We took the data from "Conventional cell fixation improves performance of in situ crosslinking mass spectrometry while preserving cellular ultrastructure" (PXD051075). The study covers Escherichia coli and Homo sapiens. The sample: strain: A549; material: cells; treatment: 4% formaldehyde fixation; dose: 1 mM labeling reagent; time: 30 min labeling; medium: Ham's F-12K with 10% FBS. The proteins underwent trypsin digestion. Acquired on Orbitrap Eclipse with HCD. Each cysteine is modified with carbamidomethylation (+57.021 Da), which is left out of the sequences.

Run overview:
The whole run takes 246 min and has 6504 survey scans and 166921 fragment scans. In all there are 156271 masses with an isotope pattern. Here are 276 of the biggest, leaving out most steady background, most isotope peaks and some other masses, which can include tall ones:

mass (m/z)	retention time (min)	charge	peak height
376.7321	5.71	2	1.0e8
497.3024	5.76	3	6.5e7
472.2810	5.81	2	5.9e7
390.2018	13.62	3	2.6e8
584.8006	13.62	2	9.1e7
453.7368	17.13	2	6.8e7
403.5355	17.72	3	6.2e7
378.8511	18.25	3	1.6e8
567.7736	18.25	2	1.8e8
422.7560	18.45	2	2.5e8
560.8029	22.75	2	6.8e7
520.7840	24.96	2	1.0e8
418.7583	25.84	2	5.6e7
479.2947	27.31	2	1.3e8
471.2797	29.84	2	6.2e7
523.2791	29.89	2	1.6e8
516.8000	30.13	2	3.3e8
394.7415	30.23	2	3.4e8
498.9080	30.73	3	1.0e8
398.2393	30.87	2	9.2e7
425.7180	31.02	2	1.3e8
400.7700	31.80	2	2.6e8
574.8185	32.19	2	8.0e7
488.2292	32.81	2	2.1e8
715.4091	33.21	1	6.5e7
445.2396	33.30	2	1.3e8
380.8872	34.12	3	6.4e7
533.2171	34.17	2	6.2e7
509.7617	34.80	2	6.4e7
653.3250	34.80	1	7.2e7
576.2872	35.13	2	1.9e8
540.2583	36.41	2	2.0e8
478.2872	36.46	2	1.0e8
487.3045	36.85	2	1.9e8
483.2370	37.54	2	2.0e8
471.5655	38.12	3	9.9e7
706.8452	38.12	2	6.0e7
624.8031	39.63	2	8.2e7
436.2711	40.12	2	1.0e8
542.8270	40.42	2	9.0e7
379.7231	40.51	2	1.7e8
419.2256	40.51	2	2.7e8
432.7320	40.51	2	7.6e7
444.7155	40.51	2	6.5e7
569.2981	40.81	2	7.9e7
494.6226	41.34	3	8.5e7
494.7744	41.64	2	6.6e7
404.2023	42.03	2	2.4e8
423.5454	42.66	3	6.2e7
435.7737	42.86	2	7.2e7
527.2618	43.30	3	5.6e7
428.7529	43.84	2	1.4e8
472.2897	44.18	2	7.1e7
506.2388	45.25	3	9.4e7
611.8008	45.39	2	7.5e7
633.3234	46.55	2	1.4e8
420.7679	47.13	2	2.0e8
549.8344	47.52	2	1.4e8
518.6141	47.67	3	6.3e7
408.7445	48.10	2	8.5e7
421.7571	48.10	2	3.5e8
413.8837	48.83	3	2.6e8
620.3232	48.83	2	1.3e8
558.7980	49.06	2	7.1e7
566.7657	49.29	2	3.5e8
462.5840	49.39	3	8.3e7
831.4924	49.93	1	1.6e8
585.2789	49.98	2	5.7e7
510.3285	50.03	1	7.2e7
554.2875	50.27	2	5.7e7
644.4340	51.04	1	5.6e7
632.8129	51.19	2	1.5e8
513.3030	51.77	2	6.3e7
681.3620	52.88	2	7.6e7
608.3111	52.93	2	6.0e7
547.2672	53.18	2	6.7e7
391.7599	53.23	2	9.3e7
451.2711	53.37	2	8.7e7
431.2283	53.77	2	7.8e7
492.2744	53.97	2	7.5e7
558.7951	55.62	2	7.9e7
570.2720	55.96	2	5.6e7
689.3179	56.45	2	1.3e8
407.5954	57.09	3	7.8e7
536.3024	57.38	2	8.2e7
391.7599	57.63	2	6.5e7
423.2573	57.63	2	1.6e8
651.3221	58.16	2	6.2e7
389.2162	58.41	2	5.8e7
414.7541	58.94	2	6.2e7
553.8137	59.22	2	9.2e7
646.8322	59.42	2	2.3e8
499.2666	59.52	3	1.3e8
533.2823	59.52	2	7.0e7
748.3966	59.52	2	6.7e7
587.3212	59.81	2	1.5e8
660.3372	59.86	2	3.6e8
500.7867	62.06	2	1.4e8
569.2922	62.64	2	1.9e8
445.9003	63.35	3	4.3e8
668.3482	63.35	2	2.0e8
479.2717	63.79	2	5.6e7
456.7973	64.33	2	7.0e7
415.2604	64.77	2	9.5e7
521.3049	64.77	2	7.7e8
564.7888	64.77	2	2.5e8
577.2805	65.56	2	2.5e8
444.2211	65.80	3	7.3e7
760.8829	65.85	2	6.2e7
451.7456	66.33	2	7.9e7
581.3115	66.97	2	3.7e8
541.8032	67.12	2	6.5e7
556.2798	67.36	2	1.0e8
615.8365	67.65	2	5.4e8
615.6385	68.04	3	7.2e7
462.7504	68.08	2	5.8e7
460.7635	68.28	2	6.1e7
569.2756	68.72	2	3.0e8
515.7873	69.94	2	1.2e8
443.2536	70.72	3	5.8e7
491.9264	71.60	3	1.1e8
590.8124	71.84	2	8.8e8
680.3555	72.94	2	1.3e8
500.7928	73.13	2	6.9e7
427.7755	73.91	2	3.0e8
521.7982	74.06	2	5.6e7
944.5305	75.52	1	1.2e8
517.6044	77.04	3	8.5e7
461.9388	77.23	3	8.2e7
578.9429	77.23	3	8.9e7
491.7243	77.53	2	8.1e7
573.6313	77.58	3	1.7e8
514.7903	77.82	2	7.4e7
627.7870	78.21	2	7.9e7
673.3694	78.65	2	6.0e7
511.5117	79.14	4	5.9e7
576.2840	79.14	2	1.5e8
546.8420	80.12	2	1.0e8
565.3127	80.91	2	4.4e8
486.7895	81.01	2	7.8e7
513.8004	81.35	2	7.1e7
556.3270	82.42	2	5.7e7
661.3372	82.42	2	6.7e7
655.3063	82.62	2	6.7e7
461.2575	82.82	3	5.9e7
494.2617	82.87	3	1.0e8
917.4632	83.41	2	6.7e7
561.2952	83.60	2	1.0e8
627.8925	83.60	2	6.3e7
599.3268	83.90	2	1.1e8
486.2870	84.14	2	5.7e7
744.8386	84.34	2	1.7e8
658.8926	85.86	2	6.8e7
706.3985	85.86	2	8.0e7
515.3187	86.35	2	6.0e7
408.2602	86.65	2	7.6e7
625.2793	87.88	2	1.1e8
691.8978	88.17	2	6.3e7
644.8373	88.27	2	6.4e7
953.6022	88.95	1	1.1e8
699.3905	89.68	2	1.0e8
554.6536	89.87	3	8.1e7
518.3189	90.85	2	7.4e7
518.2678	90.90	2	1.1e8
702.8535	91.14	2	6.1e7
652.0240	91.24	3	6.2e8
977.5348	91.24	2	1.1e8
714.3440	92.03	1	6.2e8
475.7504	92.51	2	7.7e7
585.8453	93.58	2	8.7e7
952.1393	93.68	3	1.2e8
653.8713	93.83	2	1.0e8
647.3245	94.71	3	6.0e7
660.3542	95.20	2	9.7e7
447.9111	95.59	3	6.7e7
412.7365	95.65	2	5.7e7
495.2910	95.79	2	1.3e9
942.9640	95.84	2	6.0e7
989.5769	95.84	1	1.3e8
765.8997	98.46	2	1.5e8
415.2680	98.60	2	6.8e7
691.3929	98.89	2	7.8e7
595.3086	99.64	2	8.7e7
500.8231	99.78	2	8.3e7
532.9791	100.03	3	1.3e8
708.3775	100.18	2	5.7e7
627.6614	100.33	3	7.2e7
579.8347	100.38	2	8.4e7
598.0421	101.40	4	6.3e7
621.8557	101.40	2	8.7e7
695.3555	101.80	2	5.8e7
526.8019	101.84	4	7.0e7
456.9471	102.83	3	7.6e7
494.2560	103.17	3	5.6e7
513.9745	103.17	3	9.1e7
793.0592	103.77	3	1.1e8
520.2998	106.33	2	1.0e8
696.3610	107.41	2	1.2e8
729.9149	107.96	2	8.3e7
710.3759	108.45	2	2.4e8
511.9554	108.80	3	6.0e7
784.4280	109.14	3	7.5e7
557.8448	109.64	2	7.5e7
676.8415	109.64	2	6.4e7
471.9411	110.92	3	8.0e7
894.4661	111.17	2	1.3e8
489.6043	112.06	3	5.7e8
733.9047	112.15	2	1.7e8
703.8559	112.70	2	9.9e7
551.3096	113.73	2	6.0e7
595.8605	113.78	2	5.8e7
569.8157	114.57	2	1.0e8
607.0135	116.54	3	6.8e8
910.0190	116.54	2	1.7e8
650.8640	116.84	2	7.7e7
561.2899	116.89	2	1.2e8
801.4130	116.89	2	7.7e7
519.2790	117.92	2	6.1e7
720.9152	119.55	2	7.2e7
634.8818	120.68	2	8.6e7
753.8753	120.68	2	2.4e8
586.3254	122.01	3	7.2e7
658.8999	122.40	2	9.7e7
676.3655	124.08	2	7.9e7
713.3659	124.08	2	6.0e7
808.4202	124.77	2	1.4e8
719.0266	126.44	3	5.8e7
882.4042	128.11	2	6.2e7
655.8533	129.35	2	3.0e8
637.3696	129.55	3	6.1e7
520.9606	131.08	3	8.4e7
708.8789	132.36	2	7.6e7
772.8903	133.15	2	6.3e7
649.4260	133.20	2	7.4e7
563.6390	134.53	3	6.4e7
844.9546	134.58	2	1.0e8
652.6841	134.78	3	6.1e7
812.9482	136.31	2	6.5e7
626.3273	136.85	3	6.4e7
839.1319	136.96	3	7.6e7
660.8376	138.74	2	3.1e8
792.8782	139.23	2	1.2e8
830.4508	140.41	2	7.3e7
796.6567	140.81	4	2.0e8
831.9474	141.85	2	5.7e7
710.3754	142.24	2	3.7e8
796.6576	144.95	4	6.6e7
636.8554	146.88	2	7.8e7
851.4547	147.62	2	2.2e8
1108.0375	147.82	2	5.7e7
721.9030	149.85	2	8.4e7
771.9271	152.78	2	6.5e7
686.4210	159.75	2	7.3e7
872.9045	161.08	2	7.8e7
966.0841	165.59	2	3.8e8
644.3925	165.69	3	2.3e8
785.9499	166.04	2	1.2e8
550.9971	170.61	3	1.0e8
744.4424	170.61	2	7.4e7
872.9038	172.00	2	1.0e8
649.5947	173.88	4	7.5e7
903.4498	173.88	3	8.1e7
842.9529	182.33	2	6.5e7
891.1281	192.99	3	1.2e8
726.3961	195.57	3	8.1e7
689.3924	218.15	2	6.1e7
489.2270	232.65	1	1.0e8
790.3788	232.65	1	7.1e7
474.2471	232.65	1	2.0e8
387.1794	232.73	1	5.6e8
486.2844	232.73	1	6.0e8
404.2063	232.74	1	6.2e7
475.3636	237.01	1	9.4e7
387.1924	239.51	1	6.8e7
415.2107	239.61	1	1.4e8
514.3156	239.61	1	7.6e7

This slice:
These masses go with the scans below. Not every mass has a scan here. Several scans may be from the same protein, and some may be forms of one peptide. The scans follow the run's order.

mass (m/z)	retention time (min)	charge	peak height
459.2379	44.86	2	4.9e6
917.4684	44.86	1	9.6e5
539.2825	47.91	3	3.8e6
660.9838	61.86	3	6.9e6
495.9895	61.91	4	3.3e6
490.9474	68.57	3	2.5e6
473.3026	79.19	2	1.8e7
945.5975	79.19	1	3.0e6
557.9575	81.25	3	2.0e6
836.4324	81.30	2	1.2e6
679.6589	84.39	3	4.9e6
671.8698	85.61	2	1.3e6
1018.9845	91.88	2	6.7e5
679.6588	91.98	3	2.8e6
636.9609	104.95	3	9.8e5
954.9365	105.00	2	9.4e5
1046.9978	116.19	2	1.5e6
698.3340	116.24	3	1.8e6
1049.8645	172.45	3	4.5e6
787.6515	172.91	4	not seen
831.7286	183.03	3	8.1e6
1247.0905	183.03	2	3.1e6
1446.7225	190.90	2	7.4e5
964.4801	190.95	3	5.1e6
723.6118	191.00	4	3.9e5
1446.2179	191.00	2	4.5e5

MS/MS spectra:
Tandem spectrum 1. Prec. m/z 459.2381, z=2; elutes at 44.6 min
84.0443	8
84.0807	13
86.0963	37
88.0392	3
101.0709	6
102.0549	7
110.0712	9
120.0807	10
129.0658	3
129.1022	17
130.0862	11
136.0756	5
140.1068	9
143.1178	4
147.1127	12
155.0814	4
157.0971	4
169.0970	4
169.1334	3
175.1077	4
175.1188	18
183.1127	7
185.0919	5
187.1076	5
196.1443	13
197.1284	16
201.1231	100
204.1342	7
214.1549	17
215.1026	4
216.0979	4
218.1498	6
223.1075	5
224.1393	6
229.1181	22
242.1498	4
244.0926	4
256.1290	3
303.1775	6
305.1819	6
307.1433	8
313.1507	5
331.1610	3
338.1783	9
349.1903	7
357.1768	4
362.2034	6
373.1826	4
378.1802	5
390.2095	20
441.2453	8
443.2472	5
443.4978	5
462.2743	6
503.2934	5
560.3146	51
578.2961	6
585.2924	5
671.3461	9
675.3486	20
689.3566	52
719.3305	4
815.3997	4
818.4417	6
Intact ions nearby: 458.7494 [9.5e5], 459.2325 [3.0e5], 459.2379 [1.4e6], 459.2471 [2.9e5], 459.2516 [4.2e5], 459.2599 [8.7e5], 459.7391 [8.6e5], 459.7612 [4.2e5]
What each peak is: imm E-H2O = 84.0443; imm L/I = 86.0963; a1 = 88.0392; imm Q = 101.0709; imm E = 102.0549; y1 = 175.1188; a2 = 201.1231; SQ internal = 216.0979; b2 = 229.1181; y2 = 303.1775; y3-NH3 = 373.1826; y3 = 390.2095; y4 = 503.2934; y5 = 560.3146; y6-H2O = 671.3461; y6 = 689.3566
Rank 1: DLEGLSQR
Match probability: 0.99

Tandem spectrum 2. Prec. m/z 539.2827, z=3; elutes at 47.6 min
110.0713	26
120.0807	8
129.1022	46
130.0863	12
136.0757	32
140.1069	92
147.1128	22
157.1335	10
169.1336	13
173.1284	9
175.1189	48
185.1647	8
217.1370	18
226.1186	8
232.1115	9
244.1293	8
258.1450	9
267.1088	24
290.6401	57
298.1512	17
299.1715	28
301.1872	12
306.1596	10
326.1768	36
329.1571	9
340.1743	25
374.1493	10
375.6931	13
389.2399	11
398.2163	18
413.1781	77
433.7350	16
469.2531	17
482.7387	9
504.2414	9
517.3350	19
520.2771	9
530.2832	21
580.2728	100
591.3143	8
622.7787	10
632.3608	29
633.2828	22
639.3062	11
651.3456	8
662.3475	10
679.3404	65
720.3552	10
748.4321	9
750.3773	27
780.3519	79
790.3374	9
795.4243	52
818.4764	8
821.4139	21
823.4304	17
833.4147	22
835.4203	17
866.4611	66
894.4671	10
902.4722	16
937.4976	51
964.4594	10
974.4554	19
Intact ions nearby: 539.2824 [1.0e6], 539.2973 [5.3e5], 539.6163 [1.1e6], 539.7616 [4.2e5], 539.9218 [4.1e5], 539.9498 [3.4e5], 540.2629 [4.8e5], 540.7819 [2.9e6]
What each peak is: imm H = 110.0713; y1-H2O = 129.1022; y1-NH3 = 130.0863; imm Y = 136.0757; y1 = 147.1128; DK internal = 244.1293; y2-H2O = 258.1450; b2 = 267.1088; b4 2+ = 290.6401; b5 2+ = 340.1743; b6 2+ = 375.6931; y3 = 389.2399; y6 2+ = 398.2163; y7 2+ = 433.7350; y8 2+ = 469.2531; y4 = 517.3350; YDKL internal = 520.2771; b4 = 580.2728; y5 = 632.3608; a5 = 651.3456; b5 = 679.3404; b6 = 750.3773; y6 = 795.4243; b7 = 821.4139; y7 = 866.4611; y8 = 937.4976
Rank 1: HEEK[+56.0262]VAAYDKLEK
Match probability: 0.90

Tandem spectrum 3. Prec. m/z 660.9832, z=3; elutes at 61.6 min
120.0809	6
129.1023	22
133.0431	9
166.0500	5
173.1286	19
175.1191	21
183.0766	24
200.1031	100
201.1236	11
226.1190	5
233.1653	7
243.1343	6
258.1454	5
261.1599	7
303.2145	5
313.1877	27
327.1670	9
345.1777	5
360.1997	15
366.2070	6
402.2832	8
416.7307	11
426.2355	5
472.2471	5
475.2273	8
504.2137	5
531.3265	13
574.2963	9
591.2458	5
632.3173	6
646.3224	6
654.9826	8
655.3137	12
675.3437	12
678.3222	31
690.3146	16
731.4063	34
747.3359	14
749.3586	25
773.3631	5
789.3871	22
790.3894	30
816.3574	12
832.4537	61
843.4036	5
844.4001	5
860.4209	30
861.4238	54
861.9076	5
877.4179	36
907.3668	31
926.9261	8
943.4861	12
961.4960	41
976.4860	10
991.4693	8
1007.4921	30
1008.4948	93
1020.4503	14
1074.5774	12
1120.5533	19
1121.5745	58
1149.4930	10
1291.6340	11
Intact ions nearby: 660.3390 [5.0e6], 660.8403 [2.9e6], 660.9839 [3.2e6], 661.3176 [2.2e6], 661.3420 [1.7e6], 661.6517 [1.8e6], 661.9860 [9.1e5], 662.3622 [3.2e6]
What each peak is: imm C(cam) = 133.0431; y1 = 175.1191; y2 = 303.2145; y6 2+ = 366.2070; y3 = 402.2832; y7 2+ = 416.7307; y8-H2O 2+ = 472.2471; b4 = 504.2137; y4 = 531.3265; b5 = 591.2458; y11 2+ = 646.3224; prec-H2O 3+ = 654.9826; prec-NH3 3+ = 655.3137; b6 = 690.3146; y6 = 731.4063; b7 = 747.3359; y7 = 832.4537; b8 = 907.3668; y16 2+ = 926.9261; y8-H2O = 943.4861; y8 = 961.4960; b9 = 1020.4503; y9 = 1074.5774; b10 = 1149.4930; y11 = 1291.6340
Rank 1: KMEDSVGCLETAEEVKR
Match probability: 0.99
Likely also present: AQIFANTVDNAR [z=2] - b2 = 200.1031; b3 = 313.1877; y3 = 360.1997; y4 = 475.2273; y5 = 574.2963; y6 = 675.3437; y7 = 789.3871; y8 = 860.4209; y9 = 1007.4921

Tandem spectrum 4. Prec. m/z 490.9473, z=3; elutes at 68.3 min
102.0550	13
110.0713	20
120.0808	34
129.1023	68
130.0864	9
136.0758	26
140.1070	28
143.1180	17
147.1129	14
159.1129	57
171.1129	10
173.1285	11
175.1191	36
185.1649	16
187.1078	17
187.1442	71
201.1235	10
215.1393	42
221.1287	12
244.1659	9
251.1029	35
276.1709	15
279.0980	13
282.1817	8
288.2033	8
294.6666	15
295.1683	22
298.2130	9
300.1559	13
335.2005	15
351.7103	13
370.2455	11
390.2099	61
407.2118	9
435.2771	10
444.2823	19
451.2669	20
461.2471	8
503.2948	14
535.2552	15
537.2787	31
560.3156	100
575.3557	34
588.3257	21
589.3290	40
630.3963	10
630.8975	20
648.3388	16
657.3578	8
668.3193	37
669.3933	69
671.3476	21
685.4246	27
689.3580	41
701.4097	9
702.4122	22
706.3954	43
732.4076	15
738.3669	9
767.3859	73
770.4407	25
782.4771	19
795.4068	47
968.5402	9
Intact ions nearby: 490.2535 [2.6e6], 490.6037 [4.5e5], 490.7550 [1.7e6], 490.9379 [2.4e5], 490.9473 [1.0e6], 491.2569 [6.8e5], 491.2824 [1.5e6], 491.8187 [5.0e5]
Relative to scan 1, this peptide measures about 553.36 Da heavier. The peaks in common include that scan's y1, y3, y4, y5 and y6. Shifted by that mass: scan 1's b2 to 782.4771 (b6 here).
What each peak is: imm E = 102.0550; y1 = 175.1191; LEG internal = 300.1559; b5 2+ = 335.2005; b3 = 370.2455; y3 = 390.2099; y4 = 503.2948; y5 = 560.3156; b5 = 669.3933; y6-H2O = 671.3476; y6 = 689.3580; b6 = 782.4771; b8 = 968.5402
Rank 1: KLQK[+56.0262]DLEGLSQR
Match probability: 0.85

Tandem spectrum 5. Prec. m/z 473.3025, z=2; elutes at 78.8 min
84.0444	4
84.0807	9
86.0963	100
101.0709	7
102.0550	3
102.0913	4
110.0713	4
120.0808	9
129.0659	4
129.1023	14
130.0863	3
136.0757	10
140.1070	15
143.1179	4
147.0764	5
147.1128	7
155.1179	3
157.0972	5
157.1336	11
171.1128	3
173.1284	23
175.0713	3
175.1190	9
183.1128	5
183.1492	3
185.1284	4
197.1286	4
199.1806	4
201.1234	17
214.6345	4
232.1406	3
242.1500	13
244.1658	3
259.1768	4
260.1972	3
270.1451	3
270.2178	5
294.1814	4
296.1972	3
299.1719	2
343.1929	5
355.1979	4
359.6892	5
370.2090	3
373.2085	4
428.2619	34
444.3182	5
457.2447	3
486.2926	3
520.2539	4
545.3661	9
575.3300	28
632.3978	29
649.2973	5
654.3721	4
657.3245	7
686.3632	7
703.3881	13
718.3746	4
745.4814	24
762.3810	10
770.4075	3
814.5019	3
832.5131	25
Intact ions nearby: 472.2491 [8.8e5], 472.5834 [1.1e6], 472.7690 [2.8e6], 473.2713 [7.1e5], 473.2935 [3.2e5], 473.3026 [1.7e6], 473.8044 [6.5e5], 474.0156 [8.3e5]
What each peak is: imm K-NH3 = 84.0807; imm L/I = 86.0963; y1-H2O = 129.1023; y1-NH3 = 130.0863; y1 = 147.1128; a2 = 173.1284; b2-H2O = 183.1128; b2 = 201.1234; y2 = 260.1972; b3-H2O = 296.1972; STK[+56.0262]-H2O internal = 355.1979; STK[+56.0262] internal = 373.2085; y3 = 444.3182; LSTK[+56.0262] internal = 486.2926; y4 = 545.3661; y5 = 632.3978; y6 = 745.4814; y7-H2O = 814.5019; y7 = 832.5131
Rank 1: LSLSTK[+56.0262]LK
Match probability: 0.90

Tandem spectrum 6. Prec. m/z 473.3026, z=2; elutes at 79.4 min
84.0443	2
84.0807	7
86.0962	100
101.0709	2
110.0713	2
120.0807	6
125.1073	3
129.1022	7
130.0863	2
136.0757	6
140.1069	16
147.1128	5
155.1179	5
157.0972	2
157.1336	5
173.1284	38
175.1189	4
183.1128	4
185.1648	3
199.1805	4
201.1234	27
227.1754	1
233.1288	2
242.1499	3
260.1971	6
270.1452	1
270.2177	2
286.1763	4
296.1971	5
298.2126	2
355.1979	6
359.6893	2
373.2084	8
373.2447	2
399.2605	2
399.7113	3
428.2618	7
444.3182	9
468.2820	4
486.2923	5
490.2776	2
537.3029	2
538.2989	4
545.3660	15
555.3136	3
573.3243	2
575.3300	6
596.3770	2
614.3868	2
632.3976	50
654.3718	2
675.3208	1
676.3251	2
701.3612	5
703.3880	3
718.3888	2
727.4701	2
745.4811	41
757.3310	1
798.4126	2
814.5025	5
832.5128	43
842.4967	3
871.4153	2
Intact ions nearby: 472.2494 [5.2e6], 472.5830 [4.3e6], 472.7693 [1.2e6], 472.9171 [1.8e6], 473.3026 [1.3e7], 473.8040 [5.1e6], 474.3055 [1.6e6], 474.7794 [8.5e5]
Same precursor as scan 5. Recurring here: scan 5's b2, y1, y2, y3, y4, y5, y6 and y7.
What each peak is: imm K-NH3 = 84.0807; imm L/I = 86.0962; y1-H2O = 129.1022; y1-NH3 = 130.0863; y1 = 147.1128; a2 = 173.1284; b2-H2O = 183.1128; b2 = 201.1234; y2 = 260.1971; K[+56.0262]L-CO internal = 270.2177; TK[+56.0262] internal = 286.1763; b3-H2O = 296.1971; K[+56.0262]L internal = 298.2126; STK[+56.0262]-H2O internal = 355.1979; STK[+56.0262] internal = 373.2084; y6 2+ = 373.2447; TK[+56.0262]L internal = 399.2605; y3 = 444.3182; LSTK[+56.0262] internal = 486.2923; y4 = 545.3660; y5-H2O = 614.3868; y5 = 632.3976; y6-H2O = 727.4701; y6 = 745.4811; y7-H2O = 814.5025; y7 = 832.5128
Rank 1: LSLSTK[+56.0262]LK
Match probability: 0.90

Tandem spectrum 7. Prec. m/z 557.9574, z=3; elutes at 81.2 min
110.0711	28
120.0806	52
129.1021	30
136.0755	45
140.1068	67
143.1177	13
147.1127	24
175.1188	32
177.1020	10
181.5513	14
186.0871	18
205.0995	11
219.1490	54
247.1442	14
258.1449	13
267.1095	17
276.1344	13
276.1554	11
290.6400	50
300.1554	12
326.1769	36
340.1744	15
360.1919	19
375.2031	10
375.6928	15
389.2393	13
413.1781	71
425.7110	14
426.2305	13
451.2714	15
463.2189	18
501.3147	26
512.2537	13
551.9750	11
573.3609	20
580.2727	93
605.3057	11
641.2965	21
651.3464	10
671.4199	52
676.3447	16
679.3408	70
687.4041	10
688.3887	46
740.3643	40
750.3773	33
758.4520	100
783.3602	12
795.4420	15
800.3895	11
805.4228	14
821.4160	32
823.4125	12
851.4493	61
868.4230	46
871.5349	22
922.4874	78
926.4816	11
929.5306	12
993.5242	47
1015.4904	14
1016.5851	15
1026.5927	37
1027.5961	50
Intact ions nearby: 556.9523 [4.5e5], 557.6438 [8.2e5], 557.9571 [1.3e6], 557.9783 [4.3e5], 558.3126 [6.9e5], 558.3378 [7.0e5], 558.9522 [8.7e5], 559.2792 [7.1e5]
Compared with scan 2, this peptide measures about 56.02 Da heavier. The peaks in common include scan 2's b4 2+, b5, b5 2+, b6, b6 2+, b7, y1 and y3. Moved by the same mass, divided by the ion's charge: scan 2's y4 to 573.3609, y5 to 688.3887, y6 to 851.4493, y6 2+ to 426.2305, y7 to 922.4874.
What each peak is: imm H = 110.0711; y1-H2O = 129.1021; imm Y = 136.0755; y1 = 147.1127; y2-H2O = 258.1449; b2 = 267.1095; y2 = 276.1554; b4 2+ = 290.6400; b5 2+ = 340.1744; b6 2+ = 375.6928; y3 = 389.2393; y6 2+ = 426.2305; YDK[+56.0262] internal = 463.2189; y4 = 573.3609; b4 = 580.2727; a5 = 651.3464; b5 = 679.3408; y5 = 688.3887; b6 = 750.3773; b7 = 821.4160; y6 = 851.4493; y7 = 922.4874; y8 = 993.5242
Rank 1: HEEK[+56.0262]VAAYDK[+56.0262]LEK
Match probability: 0.90

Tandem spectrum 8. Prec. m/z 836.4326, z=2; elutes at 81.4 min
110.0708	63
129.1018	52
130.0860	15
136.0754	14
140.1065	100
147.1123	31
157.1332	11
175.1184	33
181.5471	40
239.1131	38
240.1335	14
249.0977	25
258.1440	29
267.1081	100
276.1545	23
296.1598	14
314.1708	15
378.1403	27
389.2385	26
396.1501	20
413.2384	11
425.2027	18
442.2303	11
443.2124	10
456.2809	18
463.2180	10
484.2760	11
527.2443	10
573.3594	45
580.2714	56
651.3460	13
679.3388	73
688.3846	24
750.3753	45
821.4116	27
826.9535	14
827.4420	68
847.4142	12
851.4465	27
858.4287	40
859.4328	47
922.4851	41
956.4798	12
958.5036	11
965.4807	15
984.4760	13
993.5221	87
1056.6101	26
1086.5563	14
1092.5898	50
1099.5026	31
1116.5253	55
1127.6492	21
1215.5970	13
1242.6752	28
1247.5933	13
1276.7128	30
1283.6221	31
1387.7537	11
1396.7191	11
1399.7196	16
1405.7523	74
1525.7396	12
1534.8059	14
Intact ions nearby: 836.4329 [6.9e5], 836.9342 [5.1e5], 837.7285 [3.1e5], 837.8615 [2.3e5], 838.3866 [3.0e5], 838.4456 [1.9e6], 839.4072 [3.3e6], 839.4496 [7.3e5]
Same neutral mass as scan 7, in a different charge state and at about the same time. Recurring here: that scan's y1, y2, y3, y4, y5, y6, y7 and y8.
What each peak is: imm H = 110.0708; y1-H2O = 129.1018; y1-NH3 = 130.0860; imm Y = 136.0754; y1 = 147.1123; a2 = 239.1131; b2-H2O = 249.0977; y2-H2O = 258.1440; b2 = 267.1081; y2 = 276.1545; EK[+56.0262]-H2O internal = 296.1598; EK[+56.0262] internal = 314.1708; b3-H2O = 378.1403; y3 = 389.2385; b3 = 396.1501; EK[+56.0262]V internal = 413.2384; EEK[+56.0262]-H2O internal = 425.2027; EEK[+56.0262] internal = 443.2124; YDK[+56.0262] internal = 463.2180; EK[+56.0262]VA internal = 484.2760; y4 = 573.3594; b4 = 580.2714; a5 = 651.3460; b5 = 679.3388; y5 = 688.3846; b6 = 750.3753; b7 = 821.4116; y6 = 851.4465; y7 = 922.4851; a8 = 956.4798; b8 = 984.4760; y8 = 993.5221; y9 = 1092.5898; b9 = 1099.5026; y10 = 1276.7128; b10 = 1283.6221; y11-H2O = 1387.7537; y11 = 1405.7523; b12 = 1525.7396; y12 = 1534.8059
Rank 1: HEEK[+56.0262]VAAYDK[+56.0262]LEK
Match probability: 0.90

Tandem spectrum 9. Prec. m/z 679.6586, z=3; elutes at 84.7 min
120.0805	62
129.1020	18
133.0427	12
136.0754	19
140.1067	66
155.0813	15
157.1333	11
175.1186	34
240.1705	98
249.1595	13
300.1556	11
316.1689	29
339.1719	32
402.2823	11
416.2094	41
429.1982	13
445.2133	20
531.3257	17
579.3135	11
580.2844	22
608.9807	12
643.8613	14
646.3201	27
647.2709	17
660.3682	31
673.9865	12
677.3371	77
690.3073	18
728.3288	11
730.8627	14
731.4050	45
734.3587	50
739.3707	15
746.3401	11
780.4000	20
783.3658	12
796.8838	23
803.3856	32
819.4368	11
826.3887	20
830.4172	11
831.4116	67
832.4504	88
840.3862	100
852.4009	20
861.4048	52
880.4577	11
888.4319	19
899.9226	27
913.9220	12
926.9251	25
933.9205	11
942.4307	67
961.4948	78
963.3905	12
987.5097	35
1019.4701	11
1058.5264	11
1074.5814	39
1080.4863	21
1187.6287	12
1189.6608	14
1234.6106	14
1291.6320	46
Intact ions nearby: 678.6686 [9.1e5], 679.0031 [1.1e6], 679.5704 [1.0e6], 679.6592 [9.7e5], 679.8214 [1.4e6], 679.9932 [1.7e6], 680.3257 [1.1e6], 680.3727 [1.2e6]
Against scan 3, the neutral mass is about 56.03 Da heavier. Shared peaks include that scan's y4, y6, y7, y8, y9, y11, y11 2+ and y16 2+. Shifted by that mass: that scan's b5 to 647.2709, b6 to 746.3401, b8 to 963.3905.
What each peak is: imm C(cam) = 133.0427; a1 = 157.1333; y1 = 175.1186; b2 = 316.1689; y3 = 402.2823; AEEV internal = 429.1982; b3 = 445.2133; y4 = 531.3257; y11 2+ = 646.3201; b5 = 647.2709; y5 = 660.3682; prec-NH3 3+ = 673.9865; b6-H2O = 728.3288; y13-NH3 2+ = 730.8627; y6 = 731.4050; y13 2+ = 739.3707; b6 = 746.3401; y14 2+ = 796.8838; y7 = 832.4504; y15-H2O 2+ = 852.4009; y15 2+ = 861.4048; y16 2+ = 926.9251; y8 = 961.4948; b8 = 963.3905; y9 = 1074.5814; y10 = 1234.6106; y11 = 1291.6320
Rank 1: K[+56.0262]MEDSVGCLETAEEVKR
Match probability: 0.60
Close rivals: [+56.0262]-KMEDSVGCLETAEEVKR (0.30)
The site of the modification is ambiguous.

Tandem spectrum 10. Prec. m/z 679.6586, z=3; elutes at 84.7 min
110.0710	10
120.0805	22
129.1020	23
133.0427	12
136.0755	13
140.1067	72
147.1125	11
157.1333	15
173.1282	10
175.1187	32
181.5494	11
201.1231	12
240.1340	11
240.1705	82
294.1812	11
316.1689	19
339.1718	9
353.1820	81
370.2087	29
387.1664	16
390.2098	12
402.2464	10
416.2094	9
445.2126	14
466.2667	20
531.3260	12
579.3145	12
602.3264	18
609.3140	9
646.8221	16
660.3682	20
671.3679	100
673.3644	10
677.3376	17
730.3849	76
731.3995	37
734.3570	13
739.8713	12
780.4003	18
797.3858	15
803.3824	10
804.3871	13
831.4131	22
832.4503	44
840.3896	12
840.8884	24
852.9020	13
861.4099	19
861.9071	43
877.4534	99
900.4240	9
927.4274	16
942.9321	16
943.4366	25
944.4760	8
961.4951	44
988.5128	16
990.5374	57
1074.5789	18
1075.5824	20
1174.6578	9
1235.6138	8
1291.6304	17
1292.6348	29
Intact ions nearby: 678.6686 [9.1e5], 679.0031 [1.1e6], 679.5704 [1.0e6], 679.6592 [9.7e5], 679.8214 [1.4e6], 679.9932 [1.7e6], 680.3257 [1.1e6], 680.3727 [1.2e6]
Compared with scan 3, the neutral mass is about 56.03 Da heavier. The peaks in common include that scan's y1, y4, y6, y7, y8, y9 and y11.
What each peak is: imm C(cam) = 133.0427; a1 = 157.1333; y1 = 175.1187; b2 = 316.1689; b3 = 445.2126; y4 = 531.3260; y5 = 660.3682; y6 = 731.3995; y7 = 832.4503; y15 2+ = 861.4099; y8-NH3 = 944.4760; y8 = 961.4951; y9 = 1074.5789; y9 isotope = 1075.5824; y11 = 1291.6304
Rank 1: K[+56.0262]MEDSVGCLETAEEVKR
Match probability: 0.90

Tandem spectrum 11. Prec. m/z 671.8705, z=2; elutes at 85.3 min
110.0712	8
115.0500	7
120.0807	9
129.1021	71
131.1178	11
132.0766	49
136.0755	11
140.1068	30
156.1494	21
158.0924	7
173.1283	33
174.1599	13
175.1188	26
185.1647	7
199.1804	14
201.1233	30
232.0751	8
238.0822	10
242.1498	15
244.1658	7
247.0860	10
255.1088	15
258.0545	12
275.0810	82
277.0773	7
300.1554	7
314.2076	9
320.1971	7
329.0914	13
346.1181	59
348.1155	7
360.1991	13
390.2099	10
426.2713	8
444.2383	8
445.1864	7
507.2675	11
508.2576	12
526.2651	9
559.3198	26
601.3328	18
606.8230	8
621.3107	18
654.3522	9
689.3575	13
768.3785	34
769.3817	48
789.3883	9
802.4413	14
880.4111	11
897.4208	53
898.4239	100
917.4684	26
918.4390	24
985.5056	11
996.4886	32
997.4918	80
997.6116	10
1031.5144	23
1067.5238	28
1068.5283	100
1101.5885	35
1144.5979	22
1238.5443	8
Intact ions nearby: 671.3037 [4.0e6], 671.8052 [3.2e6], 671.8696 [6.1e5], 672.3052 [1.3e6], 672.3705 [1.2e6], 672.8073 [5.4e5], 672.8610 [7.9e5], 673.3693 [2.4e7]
What each peak is: y1-NH3 = 158.0924; y1 = 175.1188; b2 = 242.1498; y3 = 390.2099; b3 = 426.2713; y6 = 689.3575; y7 = 802.4413; y8 = 917.4684; y9 = 1101.5885
Rank 1: LQK[+56.0262]DLEGLSQR
Match probability: 0.40

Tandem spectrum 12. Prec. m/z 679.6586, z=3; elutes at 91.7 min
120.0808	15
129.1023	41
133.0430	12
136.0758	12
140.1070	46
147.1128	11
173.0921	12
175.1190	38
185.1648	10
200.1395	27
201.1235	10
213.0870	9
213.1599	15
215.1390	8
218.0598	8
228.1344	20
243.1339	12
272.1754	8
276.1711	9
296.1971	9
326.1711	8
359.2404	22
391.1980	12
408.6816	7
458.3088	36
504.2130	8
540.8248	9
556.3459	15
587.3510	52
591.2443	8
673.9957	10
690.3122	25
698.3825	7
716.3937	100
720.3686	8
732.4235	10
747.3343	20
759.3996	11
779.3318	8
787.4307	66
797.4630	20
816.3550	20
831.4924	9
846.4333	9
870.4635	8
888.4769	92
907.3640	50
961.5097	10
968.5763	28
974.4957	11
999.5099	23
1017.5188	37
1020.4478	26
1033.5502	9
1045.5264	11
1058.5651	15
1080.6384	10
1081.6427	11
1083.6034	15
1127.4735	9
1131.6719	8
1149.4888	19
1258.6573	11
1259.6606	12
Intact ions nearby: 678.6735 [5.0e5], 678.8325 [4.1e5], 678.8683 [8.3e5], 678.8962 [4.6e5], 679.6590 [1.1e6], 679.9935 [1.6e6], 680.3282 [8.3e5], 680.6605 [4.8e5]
Relative to scan 3, the neutral mass is about 56.03 Da heavier. Recurring here: scan 3's b4, b5, b6, b7, b8, b9, b10 and y1. Shifted by that mass: that scan's y2 to 359.2404, y3 to 458.3088, y4 to 587.3510, y6 to 787.4307, y7 to 888.4769.
What each peak is: imm C(cam) = 133.0430; TA internal = 173.0921; y1 = 175.1190; LE-CO internal = 215.1390; GC internal = 218.0598; LE internal = 243.1339; y2 = 359.2404; y3 = 458.3088; b4 = 504.2130; y4 = 587.3510; b5 = 591.2443; b6 = 690.3122; y5-H2O = 698.3825; y5 = 716.3937; b7 = 747.3343; y6 = 787.4307; y7-H2O = 870.4635; y7 = 888.4769; b8 = 907.3640; y8-H2O = 999.5099; y8 = 1017.5188; b9 = 1020.4478; b10 = 1149.4888
Rank 1: KMEDSVGCLETAEEVK[+56.0262]R
Match probability: 0.90

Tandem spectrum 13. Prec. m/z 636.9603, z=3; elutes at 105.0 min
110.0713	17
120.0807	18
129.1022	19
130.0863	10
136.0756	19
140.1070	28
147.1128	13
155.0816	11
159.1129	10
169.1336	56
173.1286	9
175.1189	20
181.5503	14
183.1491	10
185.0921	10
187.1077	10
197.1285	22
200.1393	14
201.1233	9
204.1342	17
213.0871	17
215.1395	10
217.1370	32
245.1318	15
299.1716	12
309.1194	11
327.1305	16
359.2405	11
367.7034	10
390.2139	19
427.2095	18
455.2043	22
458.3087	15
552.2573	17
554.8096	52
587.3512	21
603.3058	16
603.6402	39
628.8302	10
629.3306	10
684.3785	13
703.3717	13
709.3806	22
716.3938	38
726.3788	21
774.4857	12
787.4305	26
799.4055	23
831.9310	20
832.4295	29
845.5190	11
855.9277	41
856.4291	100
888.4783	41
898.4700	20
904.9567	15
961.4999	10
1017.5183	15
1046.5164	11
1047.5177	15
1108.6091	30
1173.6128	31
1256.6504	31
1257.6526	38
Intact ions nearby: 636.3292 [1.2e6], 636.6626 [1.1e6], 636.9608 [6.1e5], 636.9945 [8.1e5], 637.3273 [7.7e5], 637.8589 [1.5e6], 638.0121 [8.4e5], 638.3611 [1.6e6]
What each peak is: y1 = 175.1189; y2 = 359.2405; y3 = 458.3087; y4 = 587.3512; y5 = 716.3938; y6 = 787.4305; y7 = 888.4783; y8 = 1017.5183
Rank 1: MEDSVGCLETAEEVK[+56.0262]R
Match probability: 0.40

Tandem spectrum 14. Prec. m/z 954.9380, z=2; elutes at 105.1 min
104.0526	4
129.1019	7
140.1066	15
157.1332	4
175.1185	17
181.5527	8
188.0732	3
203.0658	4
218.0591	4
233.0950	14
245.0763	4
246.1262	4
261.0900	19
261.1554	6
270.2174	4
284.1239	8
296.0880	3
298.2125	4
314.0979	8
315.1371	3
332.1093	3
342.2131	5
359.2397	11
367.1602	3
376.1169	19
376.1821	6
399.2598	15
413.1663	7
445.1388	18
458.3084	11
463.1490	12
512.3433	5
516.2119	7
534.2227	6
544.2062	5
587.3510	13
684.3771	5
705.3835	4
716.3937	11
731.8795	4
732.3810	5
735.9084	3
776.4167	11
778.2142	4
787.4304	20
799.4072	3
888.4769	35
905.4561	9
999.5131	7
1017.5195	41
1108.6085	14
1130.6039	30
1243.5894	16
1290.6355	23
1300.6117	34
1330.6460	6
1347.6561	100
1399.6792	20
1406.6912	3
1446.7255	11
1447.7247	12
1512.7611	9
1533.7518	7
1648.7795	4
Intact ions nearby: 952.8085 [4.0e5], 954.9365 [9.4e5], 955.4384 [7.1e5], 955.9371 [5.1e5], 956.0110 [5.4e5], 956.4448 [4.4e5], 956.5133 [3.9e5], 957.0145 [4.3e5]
Compared with scan 12, this peptide measures about 128.09 Da lighter. Shared peaks include scan 12's y1, y2, y3, y4, y5, y6, y7 and y8. Shifted by that mass: that scan's b4 to 376.1169 (b3 here), b5 to 463.1490 (b4 here).
What each peak is: imm M = 104.0526; y1 = 175.1185; DS internal = 203.0658; GC internal = 218.0591; a2 = 233.0950; ED internal = 245.0763; b2 = 261.0900; EDS-H2O internal = 314.0979; EDS internal = 332.1093; y2-NH3 = 342.2131; y2 = 359.2397; b3 = 376.1169; b4-H2O = 445.1388; y3 = 458.3084; b4 = 463.1490; b5-H2O = 544.2062; y4 = 587.3510; y5 = 716.3937; y6 = 787.4304; y7 = 888.4769; y8-H2O = 999.5131; y8 = 1017.5195; y9 = 1130.6039; y10 = 1290.6355; y11 = 1347.6561; y12 = 1446.7255; y12 isotope = 1447.7247; y13 = 1533.7518; y14 = 1648.7795
Rank 1: MEDSVGCLETAEEVK[+56.0262]R
Match probability: 0.90

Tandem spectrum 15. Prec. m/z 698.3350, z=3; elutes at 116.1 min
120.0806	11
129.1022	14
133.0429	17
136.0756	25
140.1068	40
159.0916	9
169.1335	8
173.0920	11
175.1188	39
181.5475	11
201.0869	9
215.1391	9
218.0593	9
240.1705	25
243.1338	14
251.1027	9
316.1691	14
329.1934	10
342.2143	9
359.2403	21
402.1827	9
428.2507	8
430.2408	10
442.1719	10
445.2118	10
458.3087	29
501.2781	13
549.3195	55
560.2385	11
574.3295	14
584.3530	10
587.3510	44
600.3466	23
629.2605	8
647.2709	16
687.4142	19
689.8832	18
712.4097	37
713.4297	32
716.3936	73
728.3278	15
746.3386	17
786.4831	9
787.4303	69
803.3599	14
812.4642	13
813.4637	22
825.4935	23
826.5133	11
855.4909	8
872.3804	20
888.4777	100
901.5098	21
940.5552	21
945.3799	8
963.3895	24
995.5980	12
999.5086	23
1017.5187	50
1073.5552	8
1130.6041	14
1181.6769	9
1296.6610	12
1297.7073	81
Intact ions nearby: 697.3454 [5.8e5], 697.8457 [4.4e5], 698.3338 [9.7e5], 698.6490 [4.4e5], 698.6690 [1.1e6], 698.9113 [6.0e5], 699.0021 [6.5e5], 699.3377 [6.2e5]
Relative to scan 10, the neutral mass is about 56.03 Da heavier. Shared peaks include scan 10's b2, b3 and y1. Moved by the same mass: scan 10's y4 to 587.3510, y5 to 716.3936, y6 to 787.4303, y7 to 888.4777, y8 to 1017.5187.
What each peak is: imm C(cam) = 133.0429; TA internal = 173.0920; y1 = 175.1188; AE internal = 201.0869; LE-CO internal = 215.1391; GC internal = 218.0593; LE internal = 243.1338; b2 = 316.1691; y2-NH3 = 342.2143; y2 = 359.2403; b7 2+ = 402.1827; b3 = 445.2118; y3 = 458.3087; b4 = 560.2385; y4 = 587.3510; b5-H2O = 629.2605; b5 = 647.2709; y5 = 716.3936; b6-H2O = 728.3278; b6 = 746.3386; y6 = 787.4303; b7 = 803.3599; y7 = 888.4777; b8-H2O = 945.3799; b8 = 963.3895; y8-H2O = 999.5086; y8 = 1017.5187; y9 = 1130.6041
Rank 1: [+56.0262]-KMEDSVGCLETAEEVK[+56.0262]R
Match probability: 0.65
Close rivals: K[+56.0262]MEDSVGCLETAEEVK[+56.0262]R (0.25)
The site of the modification is ambiguous.

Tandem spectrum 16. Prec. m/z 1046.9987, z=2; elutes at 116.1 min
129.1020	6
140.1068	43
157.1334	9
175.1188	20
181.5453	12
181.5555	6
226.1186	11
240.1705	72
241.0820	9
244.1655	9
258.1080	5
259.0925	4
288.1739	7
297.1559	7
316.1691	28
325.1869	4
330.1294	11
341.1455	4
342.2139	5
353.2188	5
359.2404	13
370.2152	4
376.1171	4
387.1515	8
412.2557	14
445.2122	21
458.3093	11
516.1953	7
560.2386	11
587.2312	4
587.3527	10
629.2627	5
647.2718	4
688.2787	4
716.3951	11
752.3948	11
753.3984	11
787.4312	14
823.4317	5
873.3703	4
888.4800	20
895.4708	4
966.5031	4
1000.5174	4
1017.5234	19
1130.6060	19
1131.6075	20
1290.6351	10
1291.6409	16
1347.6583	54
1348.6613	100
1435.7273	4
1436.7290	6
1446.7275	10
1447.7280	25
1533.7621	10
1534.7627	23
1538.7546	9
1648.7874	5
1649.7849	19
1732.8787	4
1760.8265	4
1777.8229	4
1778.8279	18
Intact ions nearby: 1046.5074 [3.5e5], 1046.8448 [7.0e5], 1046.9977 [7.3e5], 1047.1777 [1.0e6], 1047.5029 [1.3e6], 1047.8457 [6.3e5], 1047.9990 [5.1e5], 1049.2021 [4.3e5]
Relative to scan 10, the neutral mass is about 56.03 Da heavier. Recurring here: scan 10's b2, b3 and y1. Shifted by that mass: scan 10's y4 to 587.3527, y5 to 716.3951, y6 to 787.4312, y7 to 888.4800, y8 to 1017.5234.
What each peak is: a1 = 157.1334; y1 = 175.1188; a2 = 288.1739; b2 = 316.1691; AEE internal = 330.1294; y2-NH3 = 342.2139; y2 = 359.2404; MED internal = 376.1171; b3 = 445.2122; y3 = 458.3093; b4 = 560.2386; y4 = 587.3527; b5-H2O = 629.2627; b5 = 647.2718; y5 = 716.3951; y6 = 787.4312; y7 = 888.4800; y8 = 1017.5234; y9 = 1130.6060; y9 isotope = 1131.6075; y10 = 1290.6351; y11 = 1347.6583; y12 = 1446.7275; y13 = 1533.7621; y14 = 1648.7874; y15 = 1777.8229
Rank 1: K[+56.0262]MEDSVGCLETAEEVK[+56.0262]R
Match probability: 0.90

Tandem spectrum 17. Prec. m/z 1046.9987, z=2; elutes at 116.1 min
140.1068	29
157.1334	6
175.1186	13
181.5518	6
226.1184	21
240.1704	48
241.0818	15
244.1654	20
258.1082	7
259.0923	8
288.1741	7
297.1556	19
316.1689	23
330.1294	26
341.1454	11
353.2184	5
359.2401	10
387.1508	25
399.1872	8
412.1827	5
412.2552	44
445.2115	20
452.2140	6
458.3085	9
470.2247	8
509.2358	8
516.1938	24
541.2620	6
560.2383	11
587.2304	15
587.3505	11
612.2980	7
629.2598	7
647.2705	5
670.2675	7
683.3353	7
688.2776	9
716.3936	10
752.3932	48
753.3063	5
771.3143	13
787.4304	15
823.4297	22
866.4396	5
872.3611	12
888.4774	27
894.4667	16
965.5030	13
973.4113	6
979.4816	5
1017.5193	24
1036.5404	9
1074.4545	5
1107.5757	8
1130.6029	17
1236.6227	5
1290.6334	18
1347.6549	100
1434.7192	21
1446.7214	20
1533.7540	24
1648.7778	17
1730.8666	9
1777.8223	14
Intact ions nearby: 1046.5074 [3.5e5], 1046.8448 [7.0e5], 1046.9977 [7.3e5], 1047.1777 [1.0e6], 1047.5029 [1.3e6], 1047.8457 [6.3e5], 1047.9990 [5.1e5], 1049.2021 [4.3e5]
Same precursor as scan 16 and at about the same time. Shared peaks include scan 16's y8, y9, y10, y11, y12, y13, y14 and y15.
What each peak is: a1 = 157.1334; y1 = 175.1186; EE-H2O internal = 241.0818; EE internal = 259.0923; a2 = 288.1741; b2 = 316.1689; AEE internal = 330.1294; y2 = 359.2401; b3 = 445.2115; y3 = 458.3085; b4 = 560.2383; y4 = 587.3505; b5-H2O = 629.2598; b5 = 647.2705; y5 = 716.3936; y6 = 787.4304; y7 = 888.4774; y8 = 1017.5193; y9 = 1130.6029; y10 = 1290.6334; y11 = 1347.6549; y12 = 1446.7214; y13 = 1533.7540; y14 = 1648.7778; y15 = 1777.8223
Rank 1: K[+56.0262]MEDSVGCLETAEEVK[+56.0262]R
Match probability: 0.85

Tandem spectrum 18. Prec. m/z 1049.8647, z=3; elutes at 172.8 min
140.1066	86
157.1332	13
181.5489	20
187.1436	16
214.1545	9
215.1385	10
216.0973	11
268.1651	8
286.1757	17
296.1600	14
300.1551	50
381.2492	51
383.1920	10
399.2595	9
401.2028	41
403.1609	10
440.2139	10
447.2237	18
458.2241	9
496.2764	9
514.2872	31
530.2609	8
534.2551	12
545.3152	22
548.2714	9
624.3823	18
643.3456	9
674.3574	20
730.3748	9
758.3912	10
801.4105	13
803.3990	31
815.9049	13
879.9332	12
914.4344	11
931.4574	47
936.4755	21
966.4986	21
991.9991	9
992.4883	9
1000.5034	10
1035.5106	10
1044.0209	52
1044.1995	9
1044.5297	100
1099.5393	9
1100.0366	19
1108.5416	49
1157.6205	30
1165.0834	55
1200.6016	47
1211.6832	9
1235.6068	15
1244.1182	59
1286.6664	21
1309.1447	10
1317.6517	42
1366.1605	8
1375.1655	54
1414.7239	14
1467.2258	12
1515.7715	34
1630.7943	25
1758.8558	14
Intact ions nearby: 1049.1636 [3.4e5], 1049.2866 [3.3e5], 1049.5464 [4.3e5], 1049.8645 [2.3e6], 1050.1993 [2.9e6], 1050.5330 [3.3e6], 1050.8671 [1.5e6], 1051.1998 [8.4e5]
What each peak is: a2 = 187.1436; b2 = 215.1385; SQ internal = 216.0973; TK[+56.0262]-H2O internal = 268.1651; TK[+56.0262] internal = 286.1757; K[+56.0262]D internal = 300.1551; b3-H2O = 381.2492; TK[+56.0262]D-H2O internal = 383.1920; b3 = 399.2595; TK[+56.0262]D internal = 401.2028; K[+56.0262]DF internal = 447.2237; LESQ internal = 458.2241; b4-H2O = 496.2764; b4 = 514.2872; K[+56.0262]DFS internal = 534.2551; y4 = 545.3152; TK[+56.0262]DF internal = 548.2714; b5-H2O = 643.3456; y5 = 674.3574; b6-H2O = 730.3748; y12 2+ = 758.3912; b7-H2O = 801.4105; y6 = 803.3990; y13 2+ = 815.9049; y14 2+ = 879.9332; y7-NH3 = 914.4344; y7 = 931.4574; y15 2+ = 936.4755; y16-NH3 2+ = 991.9991; y16 2+ = 1000.5034; y17-NH3 2+ = 1035.5106; y17 2+ = 1044.0209; y17 2+ isotope = 1044.5297; y18-H2O 2+ = 1099.5393; y18-NH3 2+ = 1100.0366; y18 2+ = 1108.5416; y9 = 1157.6205; y19 2+ = 1165.0834; y20 2+ = 1200.6016; y21-NH3 2+ = 1235.6068; y21 2+ = 1244.1182; y10 = 1286.6664; y22-NH3 2+ = 1309.1447; y22 2+ = 1317.6517; y23-H2O 2+ = 1366.1605; y23 2+ = 1375.1655; y11 = 1414.7239; y24 2+ = 1467.2258; y12 = 1515.7715; y13 = 1630.7943; y14 = 1758.8558
Rank 1: LTK[+56.0262]DFSALESQLQDTQELLQEENRQK
Match probability: 0.90

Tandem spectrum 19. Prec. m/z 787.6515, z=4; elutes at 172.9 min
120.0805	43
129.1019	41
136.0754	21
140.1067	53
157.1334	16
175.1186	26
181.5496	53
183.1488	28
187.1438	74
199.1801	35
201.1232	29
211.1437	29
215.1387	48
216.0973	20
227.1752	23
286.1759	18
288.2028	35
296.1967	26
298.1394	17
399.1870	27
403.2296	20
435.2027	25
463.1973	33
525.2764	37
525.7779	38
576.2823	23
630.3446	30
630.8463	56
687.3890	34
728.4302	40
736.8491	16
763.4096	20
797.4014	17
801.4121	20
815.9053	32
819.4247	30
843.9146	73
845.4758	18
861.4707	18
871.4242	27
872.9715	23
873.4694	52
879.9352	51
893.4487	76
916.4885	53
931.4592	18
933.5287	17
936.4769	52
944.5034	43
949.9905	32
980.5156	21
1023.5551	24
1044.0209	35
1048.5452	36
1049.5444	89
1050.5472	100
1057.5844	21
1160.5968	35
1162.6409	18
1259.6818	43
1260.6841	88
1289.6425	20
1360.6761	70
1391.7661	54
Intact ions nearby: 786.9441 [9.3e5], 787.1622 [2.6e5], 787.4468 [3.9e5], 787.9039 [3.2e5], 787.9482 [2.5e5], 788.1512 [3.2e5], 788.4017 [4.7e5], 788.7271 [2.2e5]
What each peak is: imm F = 120.0805; y1-H2O = 129.1019; a2 = 187.1438; b2 = 215.1387; b7-H2O = 801.4121; y13 2+ = 815.9053; b7 = 819.4247; y14-NH3 2+ = 871.4242; y14 2+ = 879.9352; y7 = 931.4592; y15 2+ = 936.4769; y17 2+ = 1044.0209
Rank 1: LTK[+56.0262]DFSALESQLQDTQELLQEENRQK
Match probability: 0.40

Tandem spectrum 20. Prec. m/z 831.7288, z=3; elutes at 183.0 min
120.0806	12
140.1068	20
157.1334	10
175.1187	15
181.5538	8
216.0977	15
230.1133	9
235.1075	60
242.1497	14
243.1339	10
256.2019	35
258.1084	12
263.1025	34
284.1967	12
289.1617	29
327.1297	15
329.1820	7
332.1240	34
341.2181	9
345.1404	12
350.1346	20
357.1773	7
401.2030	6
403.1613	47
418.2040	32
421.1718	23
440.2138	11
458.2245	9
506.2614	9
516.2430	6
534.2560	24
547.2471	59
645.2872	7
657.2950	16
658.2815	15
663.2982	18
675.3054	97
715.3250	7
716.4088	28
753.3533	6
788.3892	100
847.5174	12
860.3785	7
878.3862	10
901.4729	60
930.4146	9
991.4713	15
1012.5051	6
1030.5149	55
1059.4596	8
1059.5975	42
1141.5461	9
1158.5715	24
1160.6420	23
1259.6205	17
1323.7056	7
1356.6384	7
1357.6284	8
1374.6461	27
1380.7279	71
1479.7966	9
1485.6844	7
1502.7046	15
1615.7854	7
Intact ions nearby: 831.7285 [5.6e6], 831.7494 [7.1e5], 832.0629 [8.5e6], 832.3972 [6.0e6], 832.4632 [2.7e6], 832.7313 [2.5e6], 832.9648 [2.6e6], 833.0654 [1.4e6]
What each peak is: imm F = 120.0806; y1 = 175.1187; SQ internal = 216.0977; TQ internal = 230.1133; a2 = 235.1075; QL internal = 242.1497; LE internal = 243.1339; QE internal = 258.1084; b2 = 263.1025; y2 = 289.1617; ESQ-H2O internal = 327.1297; SQL internal = 329.1820; b3-H2O = 332.1240; ESQ internal = 345.1404; b3 = 350.1346; LQD internal = 357.1773; SALE internal = 401.2030; b4-H2O = 403.1613; y3 = 418.2040; b4 = 421.1718; LESQ internal = 458.2245; a5 = 506.2614; b5-H2O = 516.2430; b5 = 534.2560; y4 = 547.2471; b6-H2O = 645.2872; y5-H2O = 657.2950; y5-NH3 = 658.2815; b6 = 663.2982; y5 = 675.3054; y6 = 788.3892; b8-H2O = 860.3785; b8 = 878.3862; y7 = 901.4729; b9 = 991.4713; y8-H2O = 1012.5051; y8 = 1030.5149; y9-NH3 = 1141.5461; y9 = 1158.5715; y10 = 1259.6205; y11-H2O = 1356.6384; y11-NH3 = 1357.6284; y11 = 1374.6461; y12-NH3 = 1485.6844; y12 = 1502.7046; y13 = 1615.7854
Rank 1: DFSALESQLQDTQELLQEENR
Match probability: 0.99

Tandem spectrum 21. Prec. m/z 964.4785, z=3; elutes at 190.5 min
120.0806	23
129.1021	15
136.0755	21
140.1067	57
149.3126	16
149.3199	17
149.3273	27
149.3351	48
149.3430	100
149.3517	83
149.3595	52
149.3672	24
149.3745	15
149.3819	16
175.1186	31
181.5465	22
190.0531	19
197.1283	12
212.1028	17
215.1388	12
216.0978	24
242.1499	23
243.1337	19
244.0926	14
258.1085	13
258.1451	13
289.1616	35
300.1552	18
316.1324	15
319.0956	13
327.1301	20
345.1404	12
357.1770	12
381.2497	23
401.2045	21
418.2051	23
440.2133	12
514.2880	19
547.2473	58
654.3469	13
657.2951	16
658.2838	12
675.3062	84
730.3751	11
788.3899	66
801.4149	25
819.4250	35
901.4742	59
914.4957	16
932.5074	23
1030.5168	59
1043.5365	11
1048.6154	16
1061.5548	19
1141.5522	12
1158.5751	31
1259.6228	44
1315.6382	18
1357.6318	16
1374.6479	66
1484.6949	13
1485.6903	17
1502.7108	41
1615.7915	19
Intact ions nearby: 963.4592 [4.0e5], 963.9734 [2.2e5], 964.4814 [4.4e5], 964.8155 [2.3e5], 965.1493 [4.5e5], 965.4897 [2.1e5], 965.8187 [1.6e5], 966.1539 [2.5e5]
Against scan 18, this peptide measures about 256.16 Da lighter. Shared peaks include scan 18's b2 and b4. Moved by the same mass: that scan's y4 to 289.1616 (y2 here), y5 to 418.2051 (y3 here), y6 to 547.2473 (y4 here), y7 to 675.3062 (y5 here), y9 to 901.4742 (y7 here).
What each peak is: imm F = 120.0806; y1 = 175.1186; b2-H2O = 197.1283; b2 = 215.1388; SQ internal = 216.0978; QL internal = 242.1499; LE internal = 243.1337; QD internal = 244.0926; QE internal = 258.1085; y2 = 289.1616; K[+56.0262]D internal = 300.1552; ESQ-H2O internal = 327.1301; ESQ internal = 345.1404; LQD internal = 357.1770; b3-H2O = 381.2497; TK[+56.0262]D internal = 401.2045; y3 = 418.2051; b4 = 514.2880; y4 = 547.2473; y5-H2O = 657.2951; y5-NH3 = 658.2838; y5 = 675.3062; b6-H2O = 730.3751; y6 = 788.3899; b7-H2O = 801.4149; b7 = 819.4250; y7 = 901.4742; b8-H2O = 914.4957; b8 = 932.5074; y8 = 1030.5168; b9-H2O = 1043.5365; b9 = 1061.5548; y9-NH3 = 1141.5522; y9 = 1158.5751; y10 = 1259.6228; y11-NH3 = 1357.6318; y11 = 1374.6479; y12-H2O = 1484.6949; y12-NH3 = 1485.6903; y12 = 1502.7108; y13 = 1615.7915
Rank 1: LTK[+56.0262]DFSALESQLQDTQELLQEENR
Match probability: 0.90

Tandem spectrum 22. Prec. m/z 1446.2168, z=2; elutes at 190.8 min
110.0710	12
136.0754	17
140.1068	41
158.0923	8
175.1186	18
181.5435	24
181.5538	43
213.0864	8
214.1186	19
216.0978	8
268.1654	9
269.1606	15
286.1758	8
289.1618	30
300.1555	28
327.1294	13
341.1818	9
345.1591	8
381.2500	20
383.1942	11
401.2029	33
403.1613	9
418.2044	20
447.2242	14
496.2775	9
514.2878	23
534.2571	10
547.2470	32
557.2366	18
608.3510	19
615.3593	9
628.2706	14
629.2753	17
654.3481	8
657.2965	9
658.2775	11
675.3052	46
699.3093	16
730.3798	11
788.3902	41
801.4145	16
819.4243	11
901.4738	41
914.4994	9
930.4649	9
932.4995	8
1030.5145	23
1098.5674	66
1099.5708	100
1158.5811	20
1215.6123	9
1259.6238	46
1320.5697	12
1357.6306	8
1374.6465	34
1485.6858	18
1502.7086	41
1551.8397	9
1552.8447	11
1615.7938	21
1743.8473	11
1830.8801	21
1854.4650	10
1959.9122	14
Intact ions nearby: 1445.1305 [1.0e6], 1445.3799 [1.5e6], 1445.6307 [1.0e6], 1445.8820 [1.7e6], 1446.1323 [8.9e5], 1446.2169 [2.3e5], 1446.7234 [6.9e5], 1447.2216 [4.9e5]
Same neutral mass as scan 21, in a different charge state and at about the same time. Shared peaks include scan 21's y6, y7, y8, y9, y10, y11, y12 and y13.
What each peak is: y1-NH3 = 158.0923; y1 = 175.1186; SQ internal = 216.0978; TK[+56.0262]-H2O internal = 268.1654; TK[+56.0262] internal = 286.1758; y2 = 289.1618; K[+56.0262]D internal = 300.1555; b3-H2O = 381.2500; TK[+56.0262]D-H2O internal = 383.1942; TK[+56.0262]D internal = 401.2029; y3 = 418.2044; K[+56.0262]DF internal = 447.2242; b4-H2O = 496.2775; b4 = 514.2878; K[+56.0262]DFS internal = 534.2571; y4 = 547.2470; y5-H2O = 657.2965; y5-NH3 = 658.2775; y5 = 675.3052; b6-H2O = 730.3798; y6 = 788.3902; b7-H2O = 801.4145; b7 = 819.4243; y7 = 901.4738; b8-H2O = 914.4994; y8 = 1030.5145; y9 = 1158.5811; y10 = 1259.6238; y11-NH3 = 1357.6306; y11 = 1374.6465; y12-NH3 = 1485.6858; y12 = 1502.7086; y13 = 1615.7938; y14 = 1743.8473; y15 = 1830.8801; y16 = 1959.9122
Rank 1: LTK[+56.0262]DFSALESQLQDTQELLQEENR
Match probability: 0.90

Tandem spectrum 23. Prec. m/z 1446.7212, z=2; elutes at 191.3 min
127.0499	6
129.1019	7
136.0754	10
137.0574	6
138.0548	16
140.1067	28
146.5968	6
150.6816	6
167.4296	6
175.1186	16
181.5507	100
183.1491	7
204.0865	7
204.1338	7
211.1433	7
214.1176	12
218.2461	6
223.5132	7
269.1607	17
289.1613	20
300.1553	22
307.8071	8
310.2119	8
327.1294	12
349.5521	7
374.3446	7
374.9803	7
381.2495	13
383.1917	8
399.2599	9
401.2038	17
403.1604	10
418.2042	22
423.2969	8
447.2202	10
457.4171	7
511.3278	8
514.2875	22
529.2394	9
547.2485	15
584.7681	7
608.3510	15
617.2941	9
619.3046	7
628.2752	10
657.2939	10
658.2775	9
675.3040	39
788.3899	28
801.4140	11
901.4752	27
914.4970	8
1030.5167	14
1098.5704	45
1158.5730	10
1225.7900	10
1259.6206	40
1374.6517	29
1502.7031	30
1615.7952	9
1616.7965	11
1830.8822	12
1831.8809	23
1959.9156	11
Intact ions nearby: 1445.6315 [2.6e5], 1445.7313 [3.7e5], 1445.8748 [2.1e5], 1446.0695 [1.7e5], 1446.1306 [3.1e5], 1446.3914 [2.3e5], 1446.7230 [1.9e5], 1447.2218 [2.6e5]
What each peak is: y1 = 175.1186; y2 = 289.1613; K[+56.0262]D internal = 300.1553; b3-H2O = 381.2495; TK[+56.0262]D-H2O internal = 383.1917; b3 = 399.2599; TK[+56.0262]D internal = 401.2038; y3 = 418.2042; K[+56.0262]DF internal = 447.2202; b4 = 514.2875; y4-H2O = 529.2394; y4 = 547.2485; y5-H2O = 657.2939; y5-NH3 = 658.2775; y5 = 675.3040; y6 = 788.3899; b7-H2O = 801.4140; y7 = 901.4752; b8-H2O = 914.4970; y8 = 1030.5167; y9 = 1158.5730; y10 = 1259.6206; y11 = 1374.6517; y12 = 1502.7031; y13 = 1615.7952; y13 isotope = 1616.7965; y15 = 1830.8822; y15 isotope = 1831.8809; y16 = 1959.9156
Rank 1: LTK[+56.0262]DFSALESQLQDTQELLQEENR selected as M+1
Match probability: 0.90

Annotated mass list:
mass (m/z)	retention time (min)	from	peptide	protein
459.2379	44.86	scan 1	DLEGLSQR	MYH9
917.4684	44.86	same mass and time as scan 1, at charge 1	DLEGLSQR	MYH9
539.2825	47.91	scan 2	HEEK[+56.0262]VAAYDKLEK	MYH9
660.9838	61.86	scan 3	KMEDSVGCLETAEEVKR	MYH9
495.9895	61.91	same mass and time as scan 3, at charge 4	KMEDSVGCLETAEEVKR	MYH9
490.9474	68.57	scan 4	KLQK[+56.0262]DLEGLSQR	MYH9
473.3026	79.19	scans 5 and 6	LSLSTK[+56.0262]LK	MYH9
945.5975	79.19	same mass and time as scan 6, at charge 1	LSLSTK[+56.0262]LK	MYH9
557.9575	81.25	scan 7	HEEK[+56.0262]VAAYDK[+56.0262]LEK	MYH9
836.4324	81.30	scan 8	HEEK[+56.0262]VAAYDK[+56.0262]LEK	MYH9
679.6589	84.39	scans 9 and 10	K[+56.0262]MEDSVGCLETAEEVKR	MYH9
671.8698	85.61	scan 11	LQK[+56.0262]DLEGLSQR (only a guess)	MYH9, if the peptide is right
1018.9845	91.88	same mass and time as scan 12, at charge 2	KMEDSVGCLETAEEVK[+56.0262]R	MYH9
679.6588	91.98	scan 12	KMEDSVGCLETAEEVK[+56.0262]R	MYH9
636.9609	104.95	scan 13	MEDSVGCLETAEEVK[+56.0262]R (only a guess)	MYH9, if the peptide is right
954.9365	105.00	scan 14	MEDSVGCLETAEEVK[+56.0262]R	MYH9
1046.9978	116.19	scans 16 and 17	K[+56.0262]MEDSVGCLETAEEVK[+56.0262]R	MYH9
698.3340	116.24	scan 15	[+56.0262]-KMEDSVGCLETAEEVK[+56.0262]R (site uncertain)	MYH9
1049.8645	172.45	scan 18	LTK[+56.0262]DFSALESQLQDTQELLQEENRQK	MYH9
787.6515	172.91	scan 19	LTK[+56.0262]DFSALESQLQDTQELLQEENRQK (only a guess)	MYH9, if the peptide is right
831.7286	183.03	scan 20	DFSALESQLQDTQELLQEENR	MYH9
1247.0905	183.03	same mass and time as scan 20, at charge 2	DFSALESQLQDTQELLQEENR	MYH9
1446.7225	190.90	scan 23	LTK[+56.0262]DFSALESQLQDTQELLQEENR selected as M+1	MYH9
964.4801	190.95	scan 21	LTK[+56.0262]DFSALESQLQDTQELLQEENR	MYH9
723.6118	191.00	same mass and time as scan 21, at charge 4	LTK[+56.0262]DFSALESQLQDTQELLQEENR	MYH9
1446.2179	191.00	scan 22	LTK[+56.0262]DFSALESQLQDTQELLQEENR	MYH9

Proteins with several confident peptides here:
- Scans 1, 2, 3, 4, 5, 6, 7, 8, 9, 10, 12, 14, 15, 16, 17, 18, 20, 21, 22 and 23: 9 peptides of Myosin-9 (MYH9, P35579). These scans cover residues 1299-1332 and 1372-1413 of its 1960 residues. Scans 11, 13 and 19 may belong here too.